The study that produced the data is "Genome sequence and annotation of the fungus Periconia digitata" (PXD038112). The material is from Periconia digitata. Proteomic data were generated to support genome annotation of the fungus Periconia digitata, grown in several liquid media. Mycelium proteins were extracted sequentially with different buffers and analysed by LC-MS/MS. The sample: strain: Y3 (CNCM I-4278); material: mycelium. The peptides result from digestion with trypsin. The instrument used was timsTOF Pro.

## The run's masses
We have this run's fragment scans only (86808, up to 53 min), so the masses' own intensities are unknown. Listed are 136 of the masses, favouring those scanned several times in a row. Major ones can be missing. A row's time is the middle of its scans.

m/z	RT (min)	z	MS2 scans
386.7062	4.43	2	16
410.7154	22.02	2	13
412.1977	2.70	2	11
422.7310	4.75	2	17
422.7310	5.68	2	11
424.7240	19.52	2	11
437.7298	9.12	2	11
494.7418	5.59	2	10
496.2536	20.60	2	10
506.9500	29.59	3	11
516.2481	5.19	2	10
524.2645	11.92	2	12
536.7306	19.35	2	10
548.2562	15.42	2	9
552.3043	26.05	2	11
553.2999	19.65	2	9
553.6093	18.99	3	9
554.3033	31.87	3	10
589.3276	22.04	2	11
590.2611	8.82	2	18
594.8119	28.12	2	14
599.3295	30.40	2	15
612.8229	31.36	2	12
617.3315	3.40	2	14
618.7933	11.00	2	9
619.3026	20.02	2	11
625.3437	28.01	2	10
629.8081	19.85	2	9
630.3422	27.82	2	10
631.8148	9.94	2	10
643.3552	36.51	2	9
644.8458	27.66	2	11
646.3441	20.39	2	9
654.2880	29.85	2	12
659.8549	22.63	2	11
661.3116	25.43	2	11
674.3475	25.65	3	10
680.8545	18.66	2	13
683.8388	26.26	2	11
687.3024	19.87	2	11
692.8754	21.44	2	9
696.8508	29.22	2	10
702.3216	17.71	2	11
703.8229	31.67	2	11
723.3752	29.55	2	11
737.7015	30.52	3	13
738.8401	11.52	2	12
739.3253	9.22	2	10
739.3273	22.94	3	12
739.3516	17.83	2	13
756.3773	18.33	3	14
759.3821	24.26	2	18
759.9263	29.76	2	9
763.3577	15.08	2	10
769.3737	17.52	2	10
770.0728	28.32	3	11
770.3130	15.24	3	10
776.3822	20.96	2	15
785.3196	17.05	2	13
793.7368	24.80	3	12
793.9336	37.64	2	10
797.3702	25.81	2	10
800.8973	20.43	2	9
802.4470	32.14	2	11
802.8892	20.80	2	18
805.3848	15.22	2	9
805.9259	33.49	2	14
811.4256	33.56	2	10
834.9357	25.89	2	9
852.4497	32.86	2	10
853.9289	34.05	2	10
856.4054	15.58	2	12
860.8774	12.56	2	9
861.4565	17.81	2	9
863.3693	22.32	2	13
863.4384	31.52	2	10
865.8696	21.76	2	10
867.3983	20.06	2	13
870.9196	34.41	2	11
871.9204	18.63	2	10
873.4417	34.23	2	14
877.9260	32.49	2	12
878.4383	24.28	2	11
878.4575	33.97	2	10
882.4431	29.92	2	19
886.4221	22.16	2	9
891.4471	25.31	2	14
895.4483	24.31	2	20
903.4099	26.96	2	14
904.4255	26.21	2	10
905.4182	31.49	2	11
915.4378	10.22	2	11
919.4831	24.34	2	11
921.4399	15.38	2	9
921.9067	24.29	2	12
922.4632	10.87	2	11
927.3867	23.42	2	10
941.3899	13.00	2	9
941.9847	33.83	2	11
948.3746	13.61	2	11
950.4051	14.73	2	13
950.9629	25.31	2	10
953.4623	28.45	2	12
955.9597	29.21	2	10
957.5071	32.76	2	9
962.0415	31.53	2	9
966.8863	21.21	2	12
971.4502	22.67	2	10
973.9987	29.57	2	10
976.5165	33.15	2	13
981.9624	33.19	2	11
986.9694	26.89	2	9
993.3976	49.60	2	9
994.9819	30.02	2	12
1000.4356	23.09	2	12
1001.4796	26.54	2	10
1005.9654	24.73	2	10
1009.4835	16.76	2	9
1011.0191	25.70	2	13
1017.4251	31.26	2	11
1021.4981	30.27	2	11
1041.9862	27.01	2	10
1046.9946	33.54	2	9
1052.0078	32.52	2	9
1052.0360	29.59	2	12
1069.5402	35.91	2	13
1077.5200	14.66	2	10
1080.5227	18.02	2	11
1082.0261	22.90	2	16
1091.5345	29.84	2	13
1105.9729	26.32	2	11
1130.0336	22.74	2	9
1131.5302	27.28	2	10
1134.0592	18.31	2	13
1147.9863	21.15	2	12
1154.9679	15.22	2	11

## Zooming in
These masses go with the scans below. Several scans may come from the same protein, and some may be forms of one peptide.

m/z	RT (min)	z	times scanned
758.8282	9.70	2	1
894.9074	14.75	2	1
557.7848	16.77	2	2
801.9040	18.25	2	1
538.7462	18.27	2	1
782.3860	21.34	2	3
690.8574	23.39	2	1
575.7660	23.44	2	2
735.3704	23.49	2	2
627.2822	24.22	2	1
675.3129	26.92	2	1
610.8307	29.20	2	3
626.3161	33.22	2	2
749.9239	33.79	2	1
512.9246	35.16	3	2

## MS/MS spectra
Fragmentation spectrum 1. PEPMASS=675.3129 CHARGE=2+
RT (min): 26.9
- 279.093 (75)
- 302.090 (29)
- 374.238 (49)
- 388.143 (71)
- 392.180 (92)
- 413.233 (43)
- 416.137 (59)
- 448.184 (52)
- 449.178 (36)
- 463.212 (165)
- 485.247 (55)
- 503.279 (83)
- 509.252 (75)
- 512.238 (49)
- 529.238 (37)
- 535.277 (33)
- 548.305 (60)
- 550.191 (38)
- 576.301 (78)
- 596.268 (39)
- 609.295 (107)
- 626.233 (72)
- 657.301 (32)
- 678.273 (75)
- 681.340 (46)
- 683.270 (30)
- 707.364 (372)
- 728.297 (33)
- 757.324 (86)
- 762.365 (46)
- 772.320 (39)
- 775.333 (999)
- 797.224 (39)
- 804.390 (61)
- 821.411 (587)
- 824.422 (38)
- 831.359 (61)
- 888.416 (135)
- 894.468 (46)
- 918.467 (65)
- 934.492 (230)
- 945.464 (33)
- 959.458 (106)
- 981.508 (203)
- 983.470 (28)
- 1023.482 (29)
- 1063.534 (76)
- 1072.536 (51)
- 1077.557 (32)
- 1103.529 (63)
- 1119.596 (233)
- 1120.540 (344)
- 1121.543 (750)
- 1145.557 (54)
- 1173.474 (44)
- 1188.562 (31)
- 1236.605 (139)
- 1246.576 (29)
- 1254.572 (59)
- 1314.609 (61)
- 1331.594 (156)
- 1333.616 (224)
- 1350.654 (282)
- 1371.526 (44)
Fragment ions: 374.238 (y3), 388.143 (a4), 416.137 (b4), 503.279 (y4), 609.295 (y11-18^2), 626.233 (b6-17), 707.364 (y6), 772.320 (b7-18), 804.390 (y7-17), 821.411 (y7), 934.492 (y8), 1063.534 (y9), 1103.529 (y10-17), 1120.540 (y10)
Sequence: NDGELNFGELNK
Chance of being right: 99%
Close rivals: n/a
Protein: Peptidase A1 domain-containing protein (PDIGIT_LOCUS11777, A0A9W4XUY8)

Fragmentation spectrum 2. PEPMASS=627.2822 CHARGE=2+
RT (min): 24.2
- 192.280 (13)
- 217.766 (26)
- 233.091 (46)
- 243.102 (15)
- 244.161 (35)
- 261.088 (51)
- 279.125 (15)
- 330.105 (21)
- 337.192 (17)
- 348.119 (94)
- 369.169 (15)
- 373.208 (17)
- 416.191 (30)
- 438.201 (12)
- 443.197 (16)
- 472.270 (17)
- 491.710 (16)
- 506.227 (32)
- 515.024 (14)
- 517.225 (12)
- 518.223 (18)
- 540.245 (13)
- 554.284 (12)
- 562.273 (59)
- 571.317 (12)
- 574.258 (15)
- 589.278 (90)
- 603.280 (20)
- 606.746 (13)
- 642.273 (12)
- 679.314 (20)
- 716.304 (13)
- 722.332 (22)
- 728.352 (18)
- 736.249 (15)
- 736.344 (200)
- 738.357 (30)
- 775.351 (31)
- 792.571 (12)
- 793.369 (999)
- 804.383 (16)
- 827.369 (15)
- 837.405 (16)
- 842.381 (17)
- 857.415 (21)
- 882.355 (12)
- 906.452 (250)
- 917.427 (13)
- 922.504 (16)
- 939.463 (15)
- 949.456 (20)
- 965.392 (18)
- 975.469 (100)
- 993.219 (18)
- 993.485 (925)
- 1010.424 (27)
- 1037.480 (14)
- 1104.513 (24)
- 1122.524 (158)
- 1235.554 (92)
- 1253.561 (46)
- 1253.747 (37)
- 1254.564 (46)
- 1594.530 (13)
Fragment ions: 233.091 (a2), 244.161 (y2), 261.088 (b2), 330.105 (b3-18), 348.119 (b3), 373.208 (y3), 443.197 (b4-18), 518.223 (b5), 589.278 (y5), 736.344 (y6), 775.351 (y7-18), 793.369 (y7), 906.452 (y8), 975.469 (y9-18), 993.485 (y9), 1104.513 (y10-18), 1122.524 (y10), 1253.561 (prec), 1254.564 (prec isotope)
Sequence: MESLGFTDEPK
Chance of being right: 99%
Close rivals: n/a
Protein: Uncharacterized protein (PDIGIT_LOCUS5570, A0A9W4UAN7)

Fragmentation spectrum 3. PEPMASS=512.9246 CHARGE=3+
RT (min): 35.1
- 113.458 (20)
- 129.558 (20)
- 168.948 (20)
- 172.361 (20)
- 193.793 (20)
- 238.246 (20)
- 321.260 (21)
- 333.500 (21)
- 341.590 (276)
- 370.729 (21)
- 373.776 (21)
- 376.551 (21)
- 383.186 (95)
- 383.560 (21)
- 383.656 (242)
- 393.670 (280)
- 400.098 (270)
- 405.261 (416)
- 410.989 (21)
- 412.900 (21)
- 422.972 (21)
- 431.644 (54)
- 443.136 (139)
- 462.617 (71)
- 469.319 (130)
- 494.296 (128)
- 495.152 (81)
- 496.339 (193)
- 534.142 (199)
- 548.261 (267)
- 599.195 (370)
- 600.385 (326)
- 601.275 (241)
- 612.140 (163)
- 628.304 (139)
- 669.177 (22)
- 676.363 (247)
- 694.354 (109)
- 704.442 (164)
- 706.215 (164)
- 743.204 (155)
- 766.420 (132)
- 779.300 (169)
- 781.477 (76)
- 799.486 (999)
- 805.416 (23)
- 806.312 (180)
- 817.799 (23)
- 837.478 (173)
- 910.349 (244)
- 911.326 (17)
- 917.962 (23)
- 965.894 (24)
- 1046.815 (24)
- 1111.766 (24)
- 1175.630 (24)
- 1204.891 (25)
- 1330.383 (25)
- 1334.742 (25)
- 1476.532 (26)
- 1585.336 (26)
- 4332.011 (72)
Fragment ions: nothing assigned
Sequence: no confident match

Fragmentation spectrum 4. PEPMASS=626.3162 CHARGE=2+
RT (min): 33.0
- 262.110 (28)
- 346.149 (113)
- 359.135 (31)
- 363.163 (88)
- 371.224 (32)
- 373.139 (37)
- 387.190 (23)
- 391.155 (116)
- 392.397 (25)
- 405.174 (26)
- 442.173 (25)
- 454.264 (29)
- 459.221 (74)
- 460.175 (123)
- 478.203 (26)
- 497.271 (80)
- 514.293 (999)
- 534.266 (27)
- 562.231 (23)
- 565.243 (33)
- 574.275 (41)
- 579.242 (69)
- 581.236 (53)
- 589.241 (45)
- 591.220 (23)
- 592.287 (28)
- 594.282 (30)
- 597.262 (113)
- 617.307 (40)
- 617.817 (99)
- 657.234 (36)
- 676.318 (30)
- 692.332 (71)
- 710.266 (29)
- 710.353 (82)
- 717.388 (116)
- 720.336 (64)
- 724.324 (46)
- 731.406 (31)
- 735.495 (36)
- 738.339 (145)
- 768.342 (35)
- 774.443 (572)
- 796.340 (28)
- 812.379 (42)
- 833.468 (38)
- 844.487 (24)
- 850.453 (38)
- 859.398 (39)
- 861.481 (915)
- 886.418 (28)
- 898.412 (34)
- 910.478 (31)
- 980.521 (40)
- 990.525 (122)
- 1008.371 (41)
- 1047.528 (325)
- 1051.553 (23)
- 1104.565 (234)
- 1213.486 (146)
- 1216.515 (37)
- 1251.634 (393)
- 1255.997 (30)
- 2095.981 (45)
Fragment ions: 363.163 (a4), 391.155 (b4), 460.175 (b5-18), 497.271 (y4-17), 514.293 (y4), 617.307 (prec-18^2), 617.817 (prec-17^2), 720.336 (b7-18), 738.339 (b7), 774.443 (y6), 861.481 (y7), 990.525 (y8), 1047.528 (y9), 1104.565 (y10)
Sequence: FGGESFIPEIR
Chance of being right: 99%
Close rivals: n/a
Protein: Uncharacterized protein (PDIGIT_LOCUS5570, A0A9W4UAN7)

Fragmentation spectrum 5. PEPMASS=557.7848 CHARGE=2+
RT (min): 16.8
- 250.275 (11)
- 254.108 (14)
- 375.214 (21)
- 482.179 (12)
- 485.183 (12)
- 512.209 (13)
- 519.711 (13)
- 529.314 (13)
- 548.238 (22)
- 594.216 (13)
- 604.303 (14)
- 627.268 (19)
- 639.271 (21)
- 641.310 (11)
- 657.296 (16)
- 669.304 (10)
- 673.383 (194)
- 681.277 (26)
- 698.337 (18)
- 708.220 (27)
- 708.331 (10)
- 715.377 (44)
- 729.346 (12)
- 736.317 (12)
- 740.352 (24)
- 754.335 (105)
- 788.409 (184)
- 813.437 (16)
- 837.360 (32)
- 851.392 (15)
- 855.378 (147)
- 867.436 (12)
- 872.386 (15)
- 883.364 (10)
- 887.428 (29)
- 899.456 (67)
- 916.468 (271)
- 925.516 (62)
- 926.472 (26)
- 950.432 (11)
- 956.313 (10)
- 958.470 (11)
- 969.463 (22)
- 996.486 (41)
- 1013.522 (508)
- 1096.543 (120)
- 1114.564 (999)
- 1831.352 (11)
Fragment ions: 627.268 (b7), 673.383 (y7), 740.352 (b8), 788.409 (y8), 837.360 (b9-18), 855.378 (b9), 916.468 (y9), 996.486 (y10-17), 1013.522 (y10), 1114.564 (prec)
Sequence: TPQDGGALDLK
Chance of being right: 99%
Close rivals: n/a
Protein: Uncharacterized protein (PDIGIT_LOCUS5570, A0A9W4UAN7)

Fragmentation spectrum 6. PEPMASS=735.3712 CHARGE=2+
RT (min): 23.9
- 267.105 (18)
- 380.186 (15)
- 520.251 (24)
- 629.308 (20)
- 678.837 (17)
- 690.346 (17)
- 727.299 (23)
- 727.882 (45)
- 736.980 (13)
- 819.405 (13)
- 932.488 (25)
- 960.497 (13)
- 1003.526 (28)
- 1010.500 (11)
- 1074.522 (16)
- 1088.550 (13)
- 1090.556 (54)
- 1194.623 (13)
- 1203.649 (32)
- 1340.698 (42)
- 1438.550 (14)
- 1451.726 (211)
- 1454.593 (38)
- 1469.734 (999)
Fragment ions: 267.105 (b2), 520.251 (b5-18), 819.405 (y7), 932.488 (y8), 1003.526 (y9), 1090.556 (y10), 1203.649 (y11), 1340.698 (y12), 1469.734 (prec)
Sequence: EHLSALEETLAEK
Chance of being right: 99%
Close rivals: n/a
Protein: NmrA-like domain-containing protein (PDIGIT_LOCUS2739, A0A9W4U7A2)

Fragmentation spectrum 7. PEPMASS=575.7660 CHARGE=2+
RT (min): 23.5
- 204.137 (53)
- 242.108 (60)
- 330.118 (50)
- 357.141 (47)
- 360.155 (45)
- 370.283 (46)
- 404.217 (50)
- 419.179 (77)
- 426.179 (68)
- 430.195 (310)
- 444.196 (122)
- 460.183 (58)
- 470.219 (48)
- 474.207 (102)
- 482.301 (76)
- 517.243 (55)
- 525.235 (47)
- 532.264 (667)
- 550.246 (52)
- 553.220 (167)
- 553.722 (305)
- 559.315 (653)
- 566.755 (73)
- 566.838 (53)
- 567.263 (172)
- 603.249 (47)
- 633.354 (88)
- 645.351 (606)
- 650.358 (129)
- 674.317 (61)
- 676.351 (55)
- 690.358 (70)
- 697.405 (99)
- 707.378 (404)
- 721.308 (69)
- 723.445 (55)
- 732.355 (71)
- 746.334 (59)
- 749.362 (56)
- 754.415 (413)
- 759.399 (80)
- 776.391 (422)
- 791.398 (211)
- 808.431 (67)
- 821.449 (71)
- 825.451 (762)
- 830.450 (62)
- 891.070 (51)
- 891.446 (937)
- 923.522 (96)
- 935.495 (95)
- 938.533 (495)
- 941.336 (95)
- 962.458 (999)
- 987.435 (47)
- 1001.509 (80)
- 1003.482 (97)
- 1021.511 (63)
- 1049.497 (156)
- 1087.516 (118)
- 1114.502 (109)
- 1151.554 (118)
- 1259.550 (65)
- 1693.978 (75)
Fragment ions: 242.108 (b3-18), 357.141 (b4-18), 360.155 (int. DML), 419.179 (y3), 532.264 (y4), 566.755 (prec-18^2), 567.263 (prec-17^2), 645.351 (y5), 732.355 (b7), 776.391 (y6), 962.458 (y8), 1049.497 (y9)
Sequence: TSADMLLEDR
Chance of being right: 99%
Close rivals: n/a
Protein: Uncharacterized protein (PDIGIT_LOCUS5570, A0A9W4UAN7)

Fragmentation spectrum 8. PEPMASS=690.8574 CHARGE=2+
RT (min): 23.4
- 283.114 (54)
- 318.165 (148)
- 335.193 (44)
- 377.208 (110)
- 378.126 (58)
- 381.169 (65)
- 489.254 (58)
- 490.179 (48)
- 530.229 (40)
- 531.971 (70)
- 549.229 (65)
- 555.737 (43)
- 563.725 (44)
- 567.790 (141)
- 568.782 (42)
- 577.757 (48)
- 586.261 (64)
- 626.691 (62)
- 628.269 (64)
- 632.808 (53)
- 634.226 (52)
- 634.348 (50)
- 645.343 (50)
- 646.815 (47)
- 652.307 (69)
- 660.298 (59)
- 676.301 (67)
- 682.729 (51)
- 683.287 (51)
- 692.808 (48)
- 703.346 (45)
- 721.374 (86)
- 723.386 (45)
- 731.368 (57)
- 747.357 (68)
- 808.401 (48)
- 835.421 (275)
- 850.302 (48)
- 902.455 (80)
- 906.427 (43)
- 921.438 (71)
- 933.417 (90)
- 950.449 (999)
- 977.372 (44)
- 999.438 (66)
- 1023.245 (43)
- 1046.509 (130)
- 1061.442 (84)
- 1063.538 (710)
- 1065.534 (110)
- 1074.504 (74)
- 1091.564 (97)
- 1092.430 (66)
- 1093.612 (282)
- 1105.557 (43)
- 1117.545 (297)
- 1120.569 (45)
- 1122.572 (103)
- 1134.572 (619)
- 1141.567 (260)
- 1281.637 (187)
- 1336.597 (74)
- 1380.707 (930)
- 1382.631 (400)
Fragment ions: 377.208 (y3), 567.790 (y11^2), 632.808 (y12-17^2), 634.348 (y6), 721.374 (y7), 747.357 (b7), 835.421 (y8), 933.417 (y9-17), 950.449 (y9), 1046.509 (y10-17), 1063.538 (y10), 1105.557 (b11), 1117.545 (y11-17), 1134.572 (y11), 1281.637 (y12), 1380.707 (prec)
Sequence: VFAIDNSSAVTTR
Chance of being right: 99%
Close rivals: n/a
Protein: Uncharacterized protein (PDIGIT_LOCUS5570, A0A9W4UAN7)

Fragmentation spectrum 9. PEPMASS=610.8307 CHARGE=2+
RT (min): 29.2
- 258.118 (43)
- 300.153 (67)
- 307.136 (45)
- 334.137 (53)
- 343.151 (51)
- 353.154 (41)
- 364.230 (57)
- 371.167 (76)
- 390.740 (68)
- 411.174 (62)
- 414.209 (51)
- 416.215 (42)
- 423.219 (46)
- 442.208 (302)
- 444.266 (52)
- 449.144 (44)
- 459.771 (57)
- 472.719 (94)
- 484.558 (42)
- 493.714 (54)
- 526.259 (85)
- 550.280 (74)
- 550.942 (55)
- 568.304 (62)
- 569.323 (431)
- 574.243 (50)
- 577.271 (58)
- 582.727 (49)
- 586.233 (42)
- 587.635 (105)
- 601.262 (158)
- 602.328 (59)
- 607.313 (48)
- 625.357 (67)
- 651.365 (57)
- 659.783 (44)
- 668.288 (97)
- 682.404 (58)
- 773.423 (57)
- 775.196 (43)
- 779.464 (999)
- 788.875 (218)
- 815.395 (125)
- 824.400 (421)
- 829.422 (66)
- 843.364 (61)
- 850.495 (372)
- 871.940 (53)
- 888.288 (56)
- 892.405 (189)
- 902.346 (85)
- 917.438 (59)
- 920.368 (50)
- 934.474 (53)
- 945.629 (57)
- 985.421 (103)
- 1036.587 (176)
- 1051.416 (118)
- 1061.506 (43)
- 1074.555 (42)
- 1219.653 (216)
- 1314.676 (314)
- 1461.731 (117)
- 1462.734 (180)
Fragment ions: 353.154 (b3-18), 371.167 (b3), 414.209 (a4), 423.219 (int. PPVE), 442.208 (b4), 569.323 (y5), 602.328 (prec-17^2), 682.404 (y6), 779.464 (y7), 850.495 (y8), 1036.587 (y9), 1074.555 (b10)
Sequence: SPWAPLPPVEK
Chance of being right: 99%
Close rivals: n/a
Protein: Uncharacterized protein (PDIGIT_LOCUS5570, A0A9W4UAN7)

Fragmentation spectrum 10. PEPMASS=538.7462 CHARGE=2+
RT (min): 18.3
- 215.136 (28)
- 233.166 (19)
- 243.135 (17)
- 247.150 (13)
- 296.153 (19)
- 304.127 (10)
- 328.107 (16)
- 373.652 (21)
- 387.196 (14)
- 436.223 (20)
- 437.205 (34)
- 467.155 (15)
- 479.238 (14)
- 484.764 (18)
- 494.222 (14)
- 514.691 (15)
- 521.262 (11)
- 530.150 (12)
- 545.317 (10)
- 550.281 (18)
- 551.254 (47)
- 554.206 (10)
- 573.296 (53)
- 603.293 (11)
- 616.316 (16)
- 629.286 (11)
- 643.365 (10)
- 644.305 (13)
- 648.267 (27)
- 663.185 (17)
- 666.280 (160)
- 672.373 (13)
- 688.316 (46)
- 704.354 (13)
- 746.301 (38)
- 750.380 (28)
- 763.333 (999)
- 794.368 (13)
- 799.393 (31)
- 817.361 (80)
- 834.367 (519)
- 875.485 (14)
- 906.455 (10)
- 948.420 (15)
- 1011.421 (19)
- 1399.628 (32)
Fragment ions: 215.136 (a2), 243.135 (b2), 373.652 (y6-17^2), 436.223 (y3), 551.254 (y4), 648.267 (y5-18), 666.280 (y5), 746.301 (y6-17), 763.333 (y6), 834.367 (y7)
Sequence: EIAPDDFNR
Chance of being right: 99%
Close rivals: n/a
Protein: Uncharacterized protein (PDIGIT_LOCUS5570, A0A9W4UAN7)

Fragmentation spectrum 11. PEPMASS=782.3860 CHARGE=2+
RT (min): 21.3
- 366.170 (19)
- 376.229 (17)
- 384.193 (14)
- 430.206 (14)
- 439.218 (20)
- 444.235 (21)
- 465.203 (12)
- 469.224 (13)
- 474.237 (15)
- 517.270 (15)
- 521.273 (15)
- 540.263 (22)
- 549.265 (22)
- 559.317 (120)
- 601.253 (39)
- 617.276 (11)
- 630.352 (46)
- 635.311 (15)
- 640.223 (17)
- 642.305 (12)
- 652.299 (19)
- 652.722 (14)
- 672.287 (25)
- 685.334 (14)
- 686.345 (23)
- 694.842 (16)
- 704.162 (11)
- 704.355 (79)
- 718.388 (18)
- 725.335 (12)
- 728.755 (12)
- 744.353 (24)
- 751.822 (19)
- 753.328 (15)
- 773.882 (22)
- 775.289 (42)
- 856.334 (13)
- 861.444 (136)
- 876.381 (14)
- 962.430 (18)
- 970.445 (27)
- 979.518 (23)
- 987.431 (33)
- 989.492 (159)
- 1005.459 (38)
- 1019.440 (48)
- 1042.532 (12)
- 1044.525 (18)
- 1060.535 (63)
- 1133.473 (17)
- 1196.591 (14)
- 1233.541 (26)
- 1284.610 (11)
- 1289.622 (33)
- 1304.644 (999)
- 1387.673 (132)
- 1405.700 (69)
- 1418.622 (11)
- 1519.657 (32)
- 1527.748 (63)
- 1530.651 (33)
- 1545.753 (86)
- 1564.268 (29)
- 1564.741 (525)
Fragment ions: 559.317 (y5), 630.352 (y6), 685.334 (b7-18), 694.842 (y14-17^2), 773.882 (prec-17^2), 861.444 (y9), 989.492 (y10), 1005.459 (b11), 1042.532 (y11-18), 1060.535 (y11), 1284.610 (b14-18), 1304.644 (y13), 1387.673 (y14-18), 1405.700 (y14)
Sequence: ASTPFAQGSSAPSLSR
Chance of being right: 90%
Close rivals: n/a
Protein: Uncharacterized protein (PDIGIT_LOCUS5570, A0A9W4UAN7)

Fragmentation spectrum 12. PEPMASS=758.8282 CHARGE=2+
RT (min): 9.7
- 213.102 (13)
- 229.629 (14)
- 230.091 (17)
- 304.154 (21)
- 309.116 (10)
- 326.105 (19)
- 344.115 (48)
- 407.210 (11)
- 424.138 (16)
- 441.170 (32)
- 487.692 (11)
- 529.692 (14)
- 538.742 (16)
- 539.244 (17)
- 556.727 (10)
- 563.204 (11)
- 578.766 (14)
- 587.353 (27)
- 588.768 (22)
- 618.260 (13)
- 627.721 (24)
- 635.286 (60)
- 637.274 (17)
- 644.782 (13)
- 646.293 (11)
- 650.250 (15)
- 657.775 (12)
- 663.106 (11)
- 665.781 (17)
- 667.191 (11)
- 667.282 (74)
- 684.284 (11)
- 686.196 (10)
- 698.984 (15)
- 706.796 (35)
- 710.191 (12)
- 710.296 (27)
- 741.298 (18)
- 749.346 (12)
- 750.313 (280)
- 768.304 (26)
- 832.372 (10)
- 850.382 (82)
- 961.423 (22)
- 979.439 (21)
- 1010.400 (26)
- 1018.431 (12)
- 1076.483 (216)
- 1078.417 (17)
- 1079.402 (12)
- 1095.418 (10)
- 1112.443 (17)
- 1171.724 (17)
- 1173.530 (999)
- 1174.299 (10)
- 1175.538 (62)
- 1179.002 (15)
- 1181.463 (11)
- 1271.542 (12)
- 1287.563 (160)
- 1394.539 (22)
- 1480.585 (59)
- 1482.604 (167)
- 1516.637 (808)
Fragment ions: 304.154 (y2), 326.105 (b3-18), 344.115 (b3), 424.138 (b4-17), 441.170 (b4), 538.742 (y9^2), 539.244 (int. PPETN), 578.766 (y10-17^2), 618.260 (y5-17), 635.286 (y11-18^2), 650.250 (b6-17), 749.346 (y6), 750.313 (prec-17^2), 768.304 (b7), 832.372 (y7-18), 850.382 (y7), 961.423 (y8-18), 979.439 (y8), 1076.483 (y9), 1095.418 (b10-17), 1112.443 (b10), 1173.530 (y10), 1287.563 (y11), 1516.637 (prec)
Sequence: DNNPPETNETTER
Chance of being right: 99%
Close rivals: n/a
Protein: Uncharacterized protein (PDIGIT_LOCUS5570, A0A9W4UAN7)

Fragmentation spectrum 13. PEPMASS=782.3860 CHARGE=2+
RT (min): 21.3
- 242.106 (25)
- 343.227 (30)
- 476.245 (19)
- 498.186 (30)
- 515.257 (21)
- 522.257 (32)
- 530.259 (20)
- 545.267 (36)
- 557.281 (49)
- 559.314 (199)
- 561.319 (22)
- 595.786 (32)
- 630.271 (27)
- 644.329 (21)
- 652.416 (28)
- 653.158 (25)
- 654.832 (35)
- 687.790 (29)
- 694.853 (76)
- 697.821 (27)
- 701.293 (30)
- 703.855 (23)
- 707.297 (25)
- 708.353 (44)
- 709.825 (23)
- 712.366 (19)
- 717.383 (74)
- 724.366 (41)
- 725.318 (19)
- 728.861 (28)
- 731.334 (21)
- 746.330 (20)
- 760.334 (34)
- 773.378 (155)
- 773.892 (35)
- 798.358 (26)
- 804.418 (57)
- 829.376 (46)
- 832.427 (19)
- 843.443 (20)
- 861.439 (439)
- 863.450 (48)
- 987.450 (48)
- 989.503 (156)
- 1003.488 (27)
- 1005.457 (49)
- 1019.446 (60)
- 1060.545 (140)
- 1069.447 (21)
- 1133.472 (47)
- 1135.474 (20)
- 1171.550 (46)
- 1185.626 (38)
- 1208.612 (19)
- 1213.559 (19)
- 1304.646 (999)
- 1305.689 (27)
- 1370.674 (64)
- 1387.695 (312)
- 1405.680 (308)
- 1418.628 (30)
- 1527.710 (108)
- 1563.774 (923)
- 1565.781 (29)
The same precursor as scan 11 and at about the same time. The peaks in common include that scan's b11, y5, y9, y10, y11, y13 and y14.
Fragment ions: 522.257 (y11-17^2), 557.281 (b6-18), 559.314 (y5), 595.786 (y12-17^2), 644.329 (y13-17^2), 694.853 (y14-17^2), 717.383 (y7), 773.378 (prec-18^2), 804.418 (y8), 829.376 (b9-18), 843.443 (y9-18), 861.439 (y9), 987.450 (b11-18), 989.503 (y10), 1005.457 (b11), 1060.545 (y11), 1171.550 (b13-18), 1304.646 (y13), 1387.695 (y14-18), 1405.680 (y14), 1563.774 (prec)
Sequence: ASTPFAQGSSAPSLSR
Chance of being right: 99%
Close rivals: n/a
Protein: Uncharacterized protein (PDIGIT_LOCUS5570, A0A9W4UAN7)

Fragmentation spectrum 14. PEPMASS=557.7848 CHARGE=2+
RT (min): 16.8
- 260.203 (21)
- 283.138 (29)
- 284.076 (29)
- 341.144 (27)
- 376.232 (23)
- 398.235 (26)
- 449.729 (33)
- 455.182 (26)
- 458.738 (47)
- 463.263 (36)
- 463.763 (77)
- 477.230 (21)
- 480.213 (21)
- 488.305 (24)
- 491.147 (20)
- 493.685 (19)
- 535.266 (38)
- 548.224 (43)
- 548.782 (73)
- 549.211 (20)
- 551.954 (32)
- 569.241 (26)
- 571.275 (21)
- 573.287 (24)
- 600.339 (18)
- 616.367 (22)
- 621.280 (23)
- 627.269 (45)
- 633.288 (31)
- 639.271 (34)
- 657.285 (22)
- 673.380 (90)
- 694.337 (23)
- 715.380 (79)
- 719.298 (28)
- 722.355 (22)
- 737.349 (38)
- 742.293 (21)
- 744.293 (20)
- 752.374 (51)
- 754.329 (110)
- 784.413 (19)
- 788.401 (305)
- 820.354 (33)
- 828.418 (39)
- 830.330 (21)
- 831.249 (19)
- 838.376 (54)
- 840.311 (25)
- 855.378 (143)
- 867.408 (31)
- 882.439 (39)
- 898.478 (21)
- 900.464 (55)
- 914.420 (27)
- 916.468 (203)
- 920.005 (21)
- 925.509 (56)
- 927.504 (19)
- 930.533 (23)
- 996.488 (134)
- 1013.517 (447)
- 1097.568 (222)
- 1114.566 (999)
The same precursor as scan 5 and at about the same time. Shared peaks include scan 5's b7, b9, y7, y8, y9 and y10.
Fragment ions: 341.144 (int. PQD), 449.729 (y9-18^2), 455.182 (int. PQDGG), 458.738 (y9^2), 488.305 (y4), 548.782 (prec-18^2), 616.367 (y6), 627.269 (b7), 673.380 (y7), 788.401 (y8), 855.378 (b9), 916.468 (y9), 996.488 (y10-17), 1013.517 (y10), 1114.566 (prec)
Sequence: TPQDGGALDLK
Chance of being right: 99%
Close rivals: n/a
Protein: Uncharacterized protein (PDIGIT_LOCUS5570, A0A9W4UAN7)

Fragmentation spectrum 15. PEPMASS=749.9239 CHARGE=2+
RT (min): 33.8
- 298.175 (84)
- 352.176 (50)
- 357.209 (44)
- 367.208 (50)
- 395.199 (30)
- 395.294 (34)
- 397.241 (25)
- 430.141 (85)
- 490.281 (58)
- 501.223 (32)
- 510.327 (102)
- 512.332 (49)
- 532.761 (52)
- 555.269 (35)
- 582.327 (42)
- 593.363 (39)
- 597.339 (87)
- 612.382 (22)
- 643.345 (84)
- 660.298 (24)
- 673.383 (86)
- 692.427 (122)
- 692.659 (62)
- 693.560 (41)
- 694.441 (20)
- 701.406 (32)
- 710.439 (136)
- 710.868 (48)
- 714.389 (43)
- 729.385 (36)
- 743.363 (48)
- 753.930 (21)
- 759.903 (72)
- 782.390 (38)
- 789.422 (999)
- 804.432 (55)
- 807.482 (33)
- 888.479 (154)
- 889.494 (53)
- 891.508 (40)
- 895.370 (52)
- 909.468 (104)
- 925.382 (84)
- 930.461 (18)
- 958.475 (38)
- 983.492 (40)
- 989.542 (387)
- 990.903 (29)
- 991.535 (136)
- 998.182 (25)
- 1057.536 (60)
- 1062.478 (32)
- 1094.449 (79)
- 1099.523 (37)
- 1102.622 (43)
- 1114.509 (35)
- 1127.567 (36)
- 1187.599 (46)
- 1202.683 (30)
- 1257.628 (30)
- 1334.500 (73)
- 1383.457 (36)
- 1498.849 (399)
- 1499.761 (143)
Fragment ions: 298.175 (b3), 395.199 (y3), 397.241 (b4), 510.327 (b5), 593.363 (b6-18), 692.427 (b7-18), 710.439 (b7), 789.422 (y7), 807.482 (b8), 888.479 (y8), 989.542 (y9), 1102.622 (y10), 1498.849 (prec)
Sequence: SPIVITVPTPVGYR
Chance of being right: 99%
Close rivals: n/a
Protein: NmrA-like domain-containing protein (PDIGIT_LOCUS2739, A0A9W4U7A2)

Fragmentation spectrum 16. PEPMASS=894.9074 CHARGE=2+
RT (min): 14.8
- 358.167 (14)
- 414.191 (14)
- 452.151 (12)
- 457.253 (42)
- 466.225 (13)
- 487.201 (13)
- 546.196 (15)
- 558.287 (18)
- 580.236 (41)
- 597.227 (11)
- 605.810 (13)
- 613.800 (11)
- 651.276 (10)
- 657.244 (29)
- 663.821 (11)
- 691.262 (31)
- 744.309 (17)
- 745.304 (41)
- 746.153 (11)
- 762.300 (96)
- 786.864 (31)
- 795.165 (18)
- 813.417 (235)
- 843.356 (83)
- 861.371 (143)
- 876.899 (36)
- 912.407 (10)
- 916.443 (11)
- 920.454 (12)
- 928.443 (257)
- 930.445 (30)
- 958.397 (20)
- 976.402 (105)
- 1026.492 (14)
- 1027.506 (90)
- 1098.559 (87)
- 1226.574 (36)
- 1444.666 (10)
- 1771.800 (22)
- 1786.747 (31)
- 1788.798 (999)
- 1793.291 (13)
Fragment ions: 457.253 (y4), 546.196 (b5-17), 558.287 (y5), 613.800 (y12^2), 691.262 (b6), 744.309 (b7-18), 762.300 (b7), 786.864 (y15^2), 813.417 (y8), 843.356 (b8-18), 861.371 (b8), 928.443 (y9), 958.397 (b9-18), 976.402 (b9), 1027.506 (y10), 1098.559 (y11), 1444.666 (y14), 1788.798 (prec)
Sequence: ESQSMQAVDPGTTGPQR
Chance of being right: 99%
Close rivals: n/a
Protein: Uncharacterized protein (PDIGIT_LOCUS5570, A0A9W4UAN7)

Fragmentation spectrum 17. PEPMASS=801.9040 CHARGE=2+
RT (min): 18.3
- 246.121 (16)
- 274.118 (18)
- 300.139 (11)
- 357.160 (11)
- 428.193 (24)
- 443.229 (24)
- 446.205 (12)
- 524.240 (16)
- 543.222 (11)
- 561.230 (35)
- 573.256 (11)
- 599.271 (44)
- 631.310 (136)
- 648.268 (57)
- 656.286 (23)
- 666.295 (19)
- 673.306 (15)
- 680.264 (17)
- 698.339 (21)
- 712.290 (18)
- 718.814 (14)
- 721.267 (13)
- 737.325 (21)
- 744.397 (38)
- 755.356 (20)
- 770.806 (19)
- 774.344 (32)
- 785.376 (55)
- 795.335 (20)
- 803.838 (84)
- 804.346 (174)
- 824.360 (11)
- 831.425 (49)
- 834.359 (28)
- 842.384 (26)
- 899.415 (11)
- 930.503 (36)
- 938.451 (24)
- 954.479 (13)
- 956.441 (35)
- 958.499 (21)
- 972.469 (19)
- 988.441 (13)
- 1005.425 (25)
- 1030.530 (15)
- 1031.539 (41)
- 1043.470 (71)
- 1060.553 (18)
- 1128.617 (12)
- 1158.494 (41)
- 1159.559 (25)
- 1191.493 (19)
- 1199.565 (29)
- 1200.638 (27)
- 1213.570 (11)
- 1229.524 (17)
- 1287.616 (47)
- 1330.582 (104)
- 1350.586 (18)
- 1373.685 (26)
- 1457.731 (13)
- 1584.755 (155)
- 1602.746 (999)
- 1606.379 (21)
Fragment ions: 631.310 (y6), 656.286 (b7-17), 673.306 (b7), 744.397 (y7), 755.356 (b8-17), 831.425 (y8), 842.384 (b9-17), 930.503 (y9), 954.479 (b10-18), 1031.539 (y10), 1373.685 (y14), 1457.731 (y15-17)
Sequence: QTSSPATVSLPNSTGR
Chance of being right: 90%
Close rivals: n/a
Protein: Uncharacterized protein (PDIGIT_LOCUS5570, A0A9W4UAN7)

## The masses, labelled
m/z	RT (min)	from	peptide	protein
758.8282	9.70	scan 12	DNNPPETNETTER	Uncharacterized protein (A0A9W4UAN7)
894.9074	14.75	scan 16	ESQSMQAVDPGTTGPQR	Uncharacterized protein (A0A9W4UAN7)
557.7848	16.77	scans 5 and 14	TPQDGGALDLK	Uncharacterized protein (A0A9W4UAN7)
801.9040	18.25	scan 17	QTSSPATVSLPNSTGR	Uncharacterized protein (A0A9W4UAN7)
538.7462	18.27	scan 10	EIAPDDFNR	Uncharacterized protein (A0A9W4UAN7)
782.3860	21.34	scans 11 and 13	ASTPFAQGSSAPSLSR	Uncharacterized protein (A0A9W4UAN7)
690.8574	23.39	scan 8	VFAIDNSSAVTTR	Uncharacterized protein (A0A9W4UAN7)
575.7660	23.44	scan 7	TSADMLLEDR	Uncharacterized protein (A0A9W4UAN7)
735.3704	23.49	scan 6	EHLSALEETLAEK	NmrA-like domain-containing protein (A0A9W4U7A2)
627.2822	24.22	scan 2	MESLGFTDEPK	Uncharacterized protein (A0A9W4UAN7)
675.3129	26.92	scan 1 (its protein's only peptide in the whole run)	NDGELNFGELNK	Peptidase A1 domain-containing protein (A0A9W4XUY8) (rests on one peptide)
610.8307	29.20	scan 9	SPWAPLPPVEK	Uncharacterized protein (A0A9W4UAN7)
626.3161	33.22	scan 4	FGGESFIPEIR	Uncharacterized protein (A0A9W4UAN7)
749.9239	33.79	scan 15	SPIVITVPTPVGYR	NmrA-like domain-containing protein (A0A9W4U7A2)
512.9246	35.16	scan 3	no label	-

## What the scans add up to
- Scans 2, 4, 5, 7, 8, 9, 10, 11, 12, 13, 14, 16 and 17: 11 peptides of Uncharacterized protein (PDIGIT_LOCUS5570, A0A9W4UAN7). These scans cover residues 50-62, 340-350, 388-396, 501-517, 613-623, 707-722, 888-898, 923-933, 1109-1124 and 1126-1148 of its 1299 residues.
- Scans 6 and 15: 2 peptides of NmrA-like domain-containing protein (PDIGIT_LOCUS2739, A0A9W4U7A2). These scans cover residues 240-266 of its 337 residues.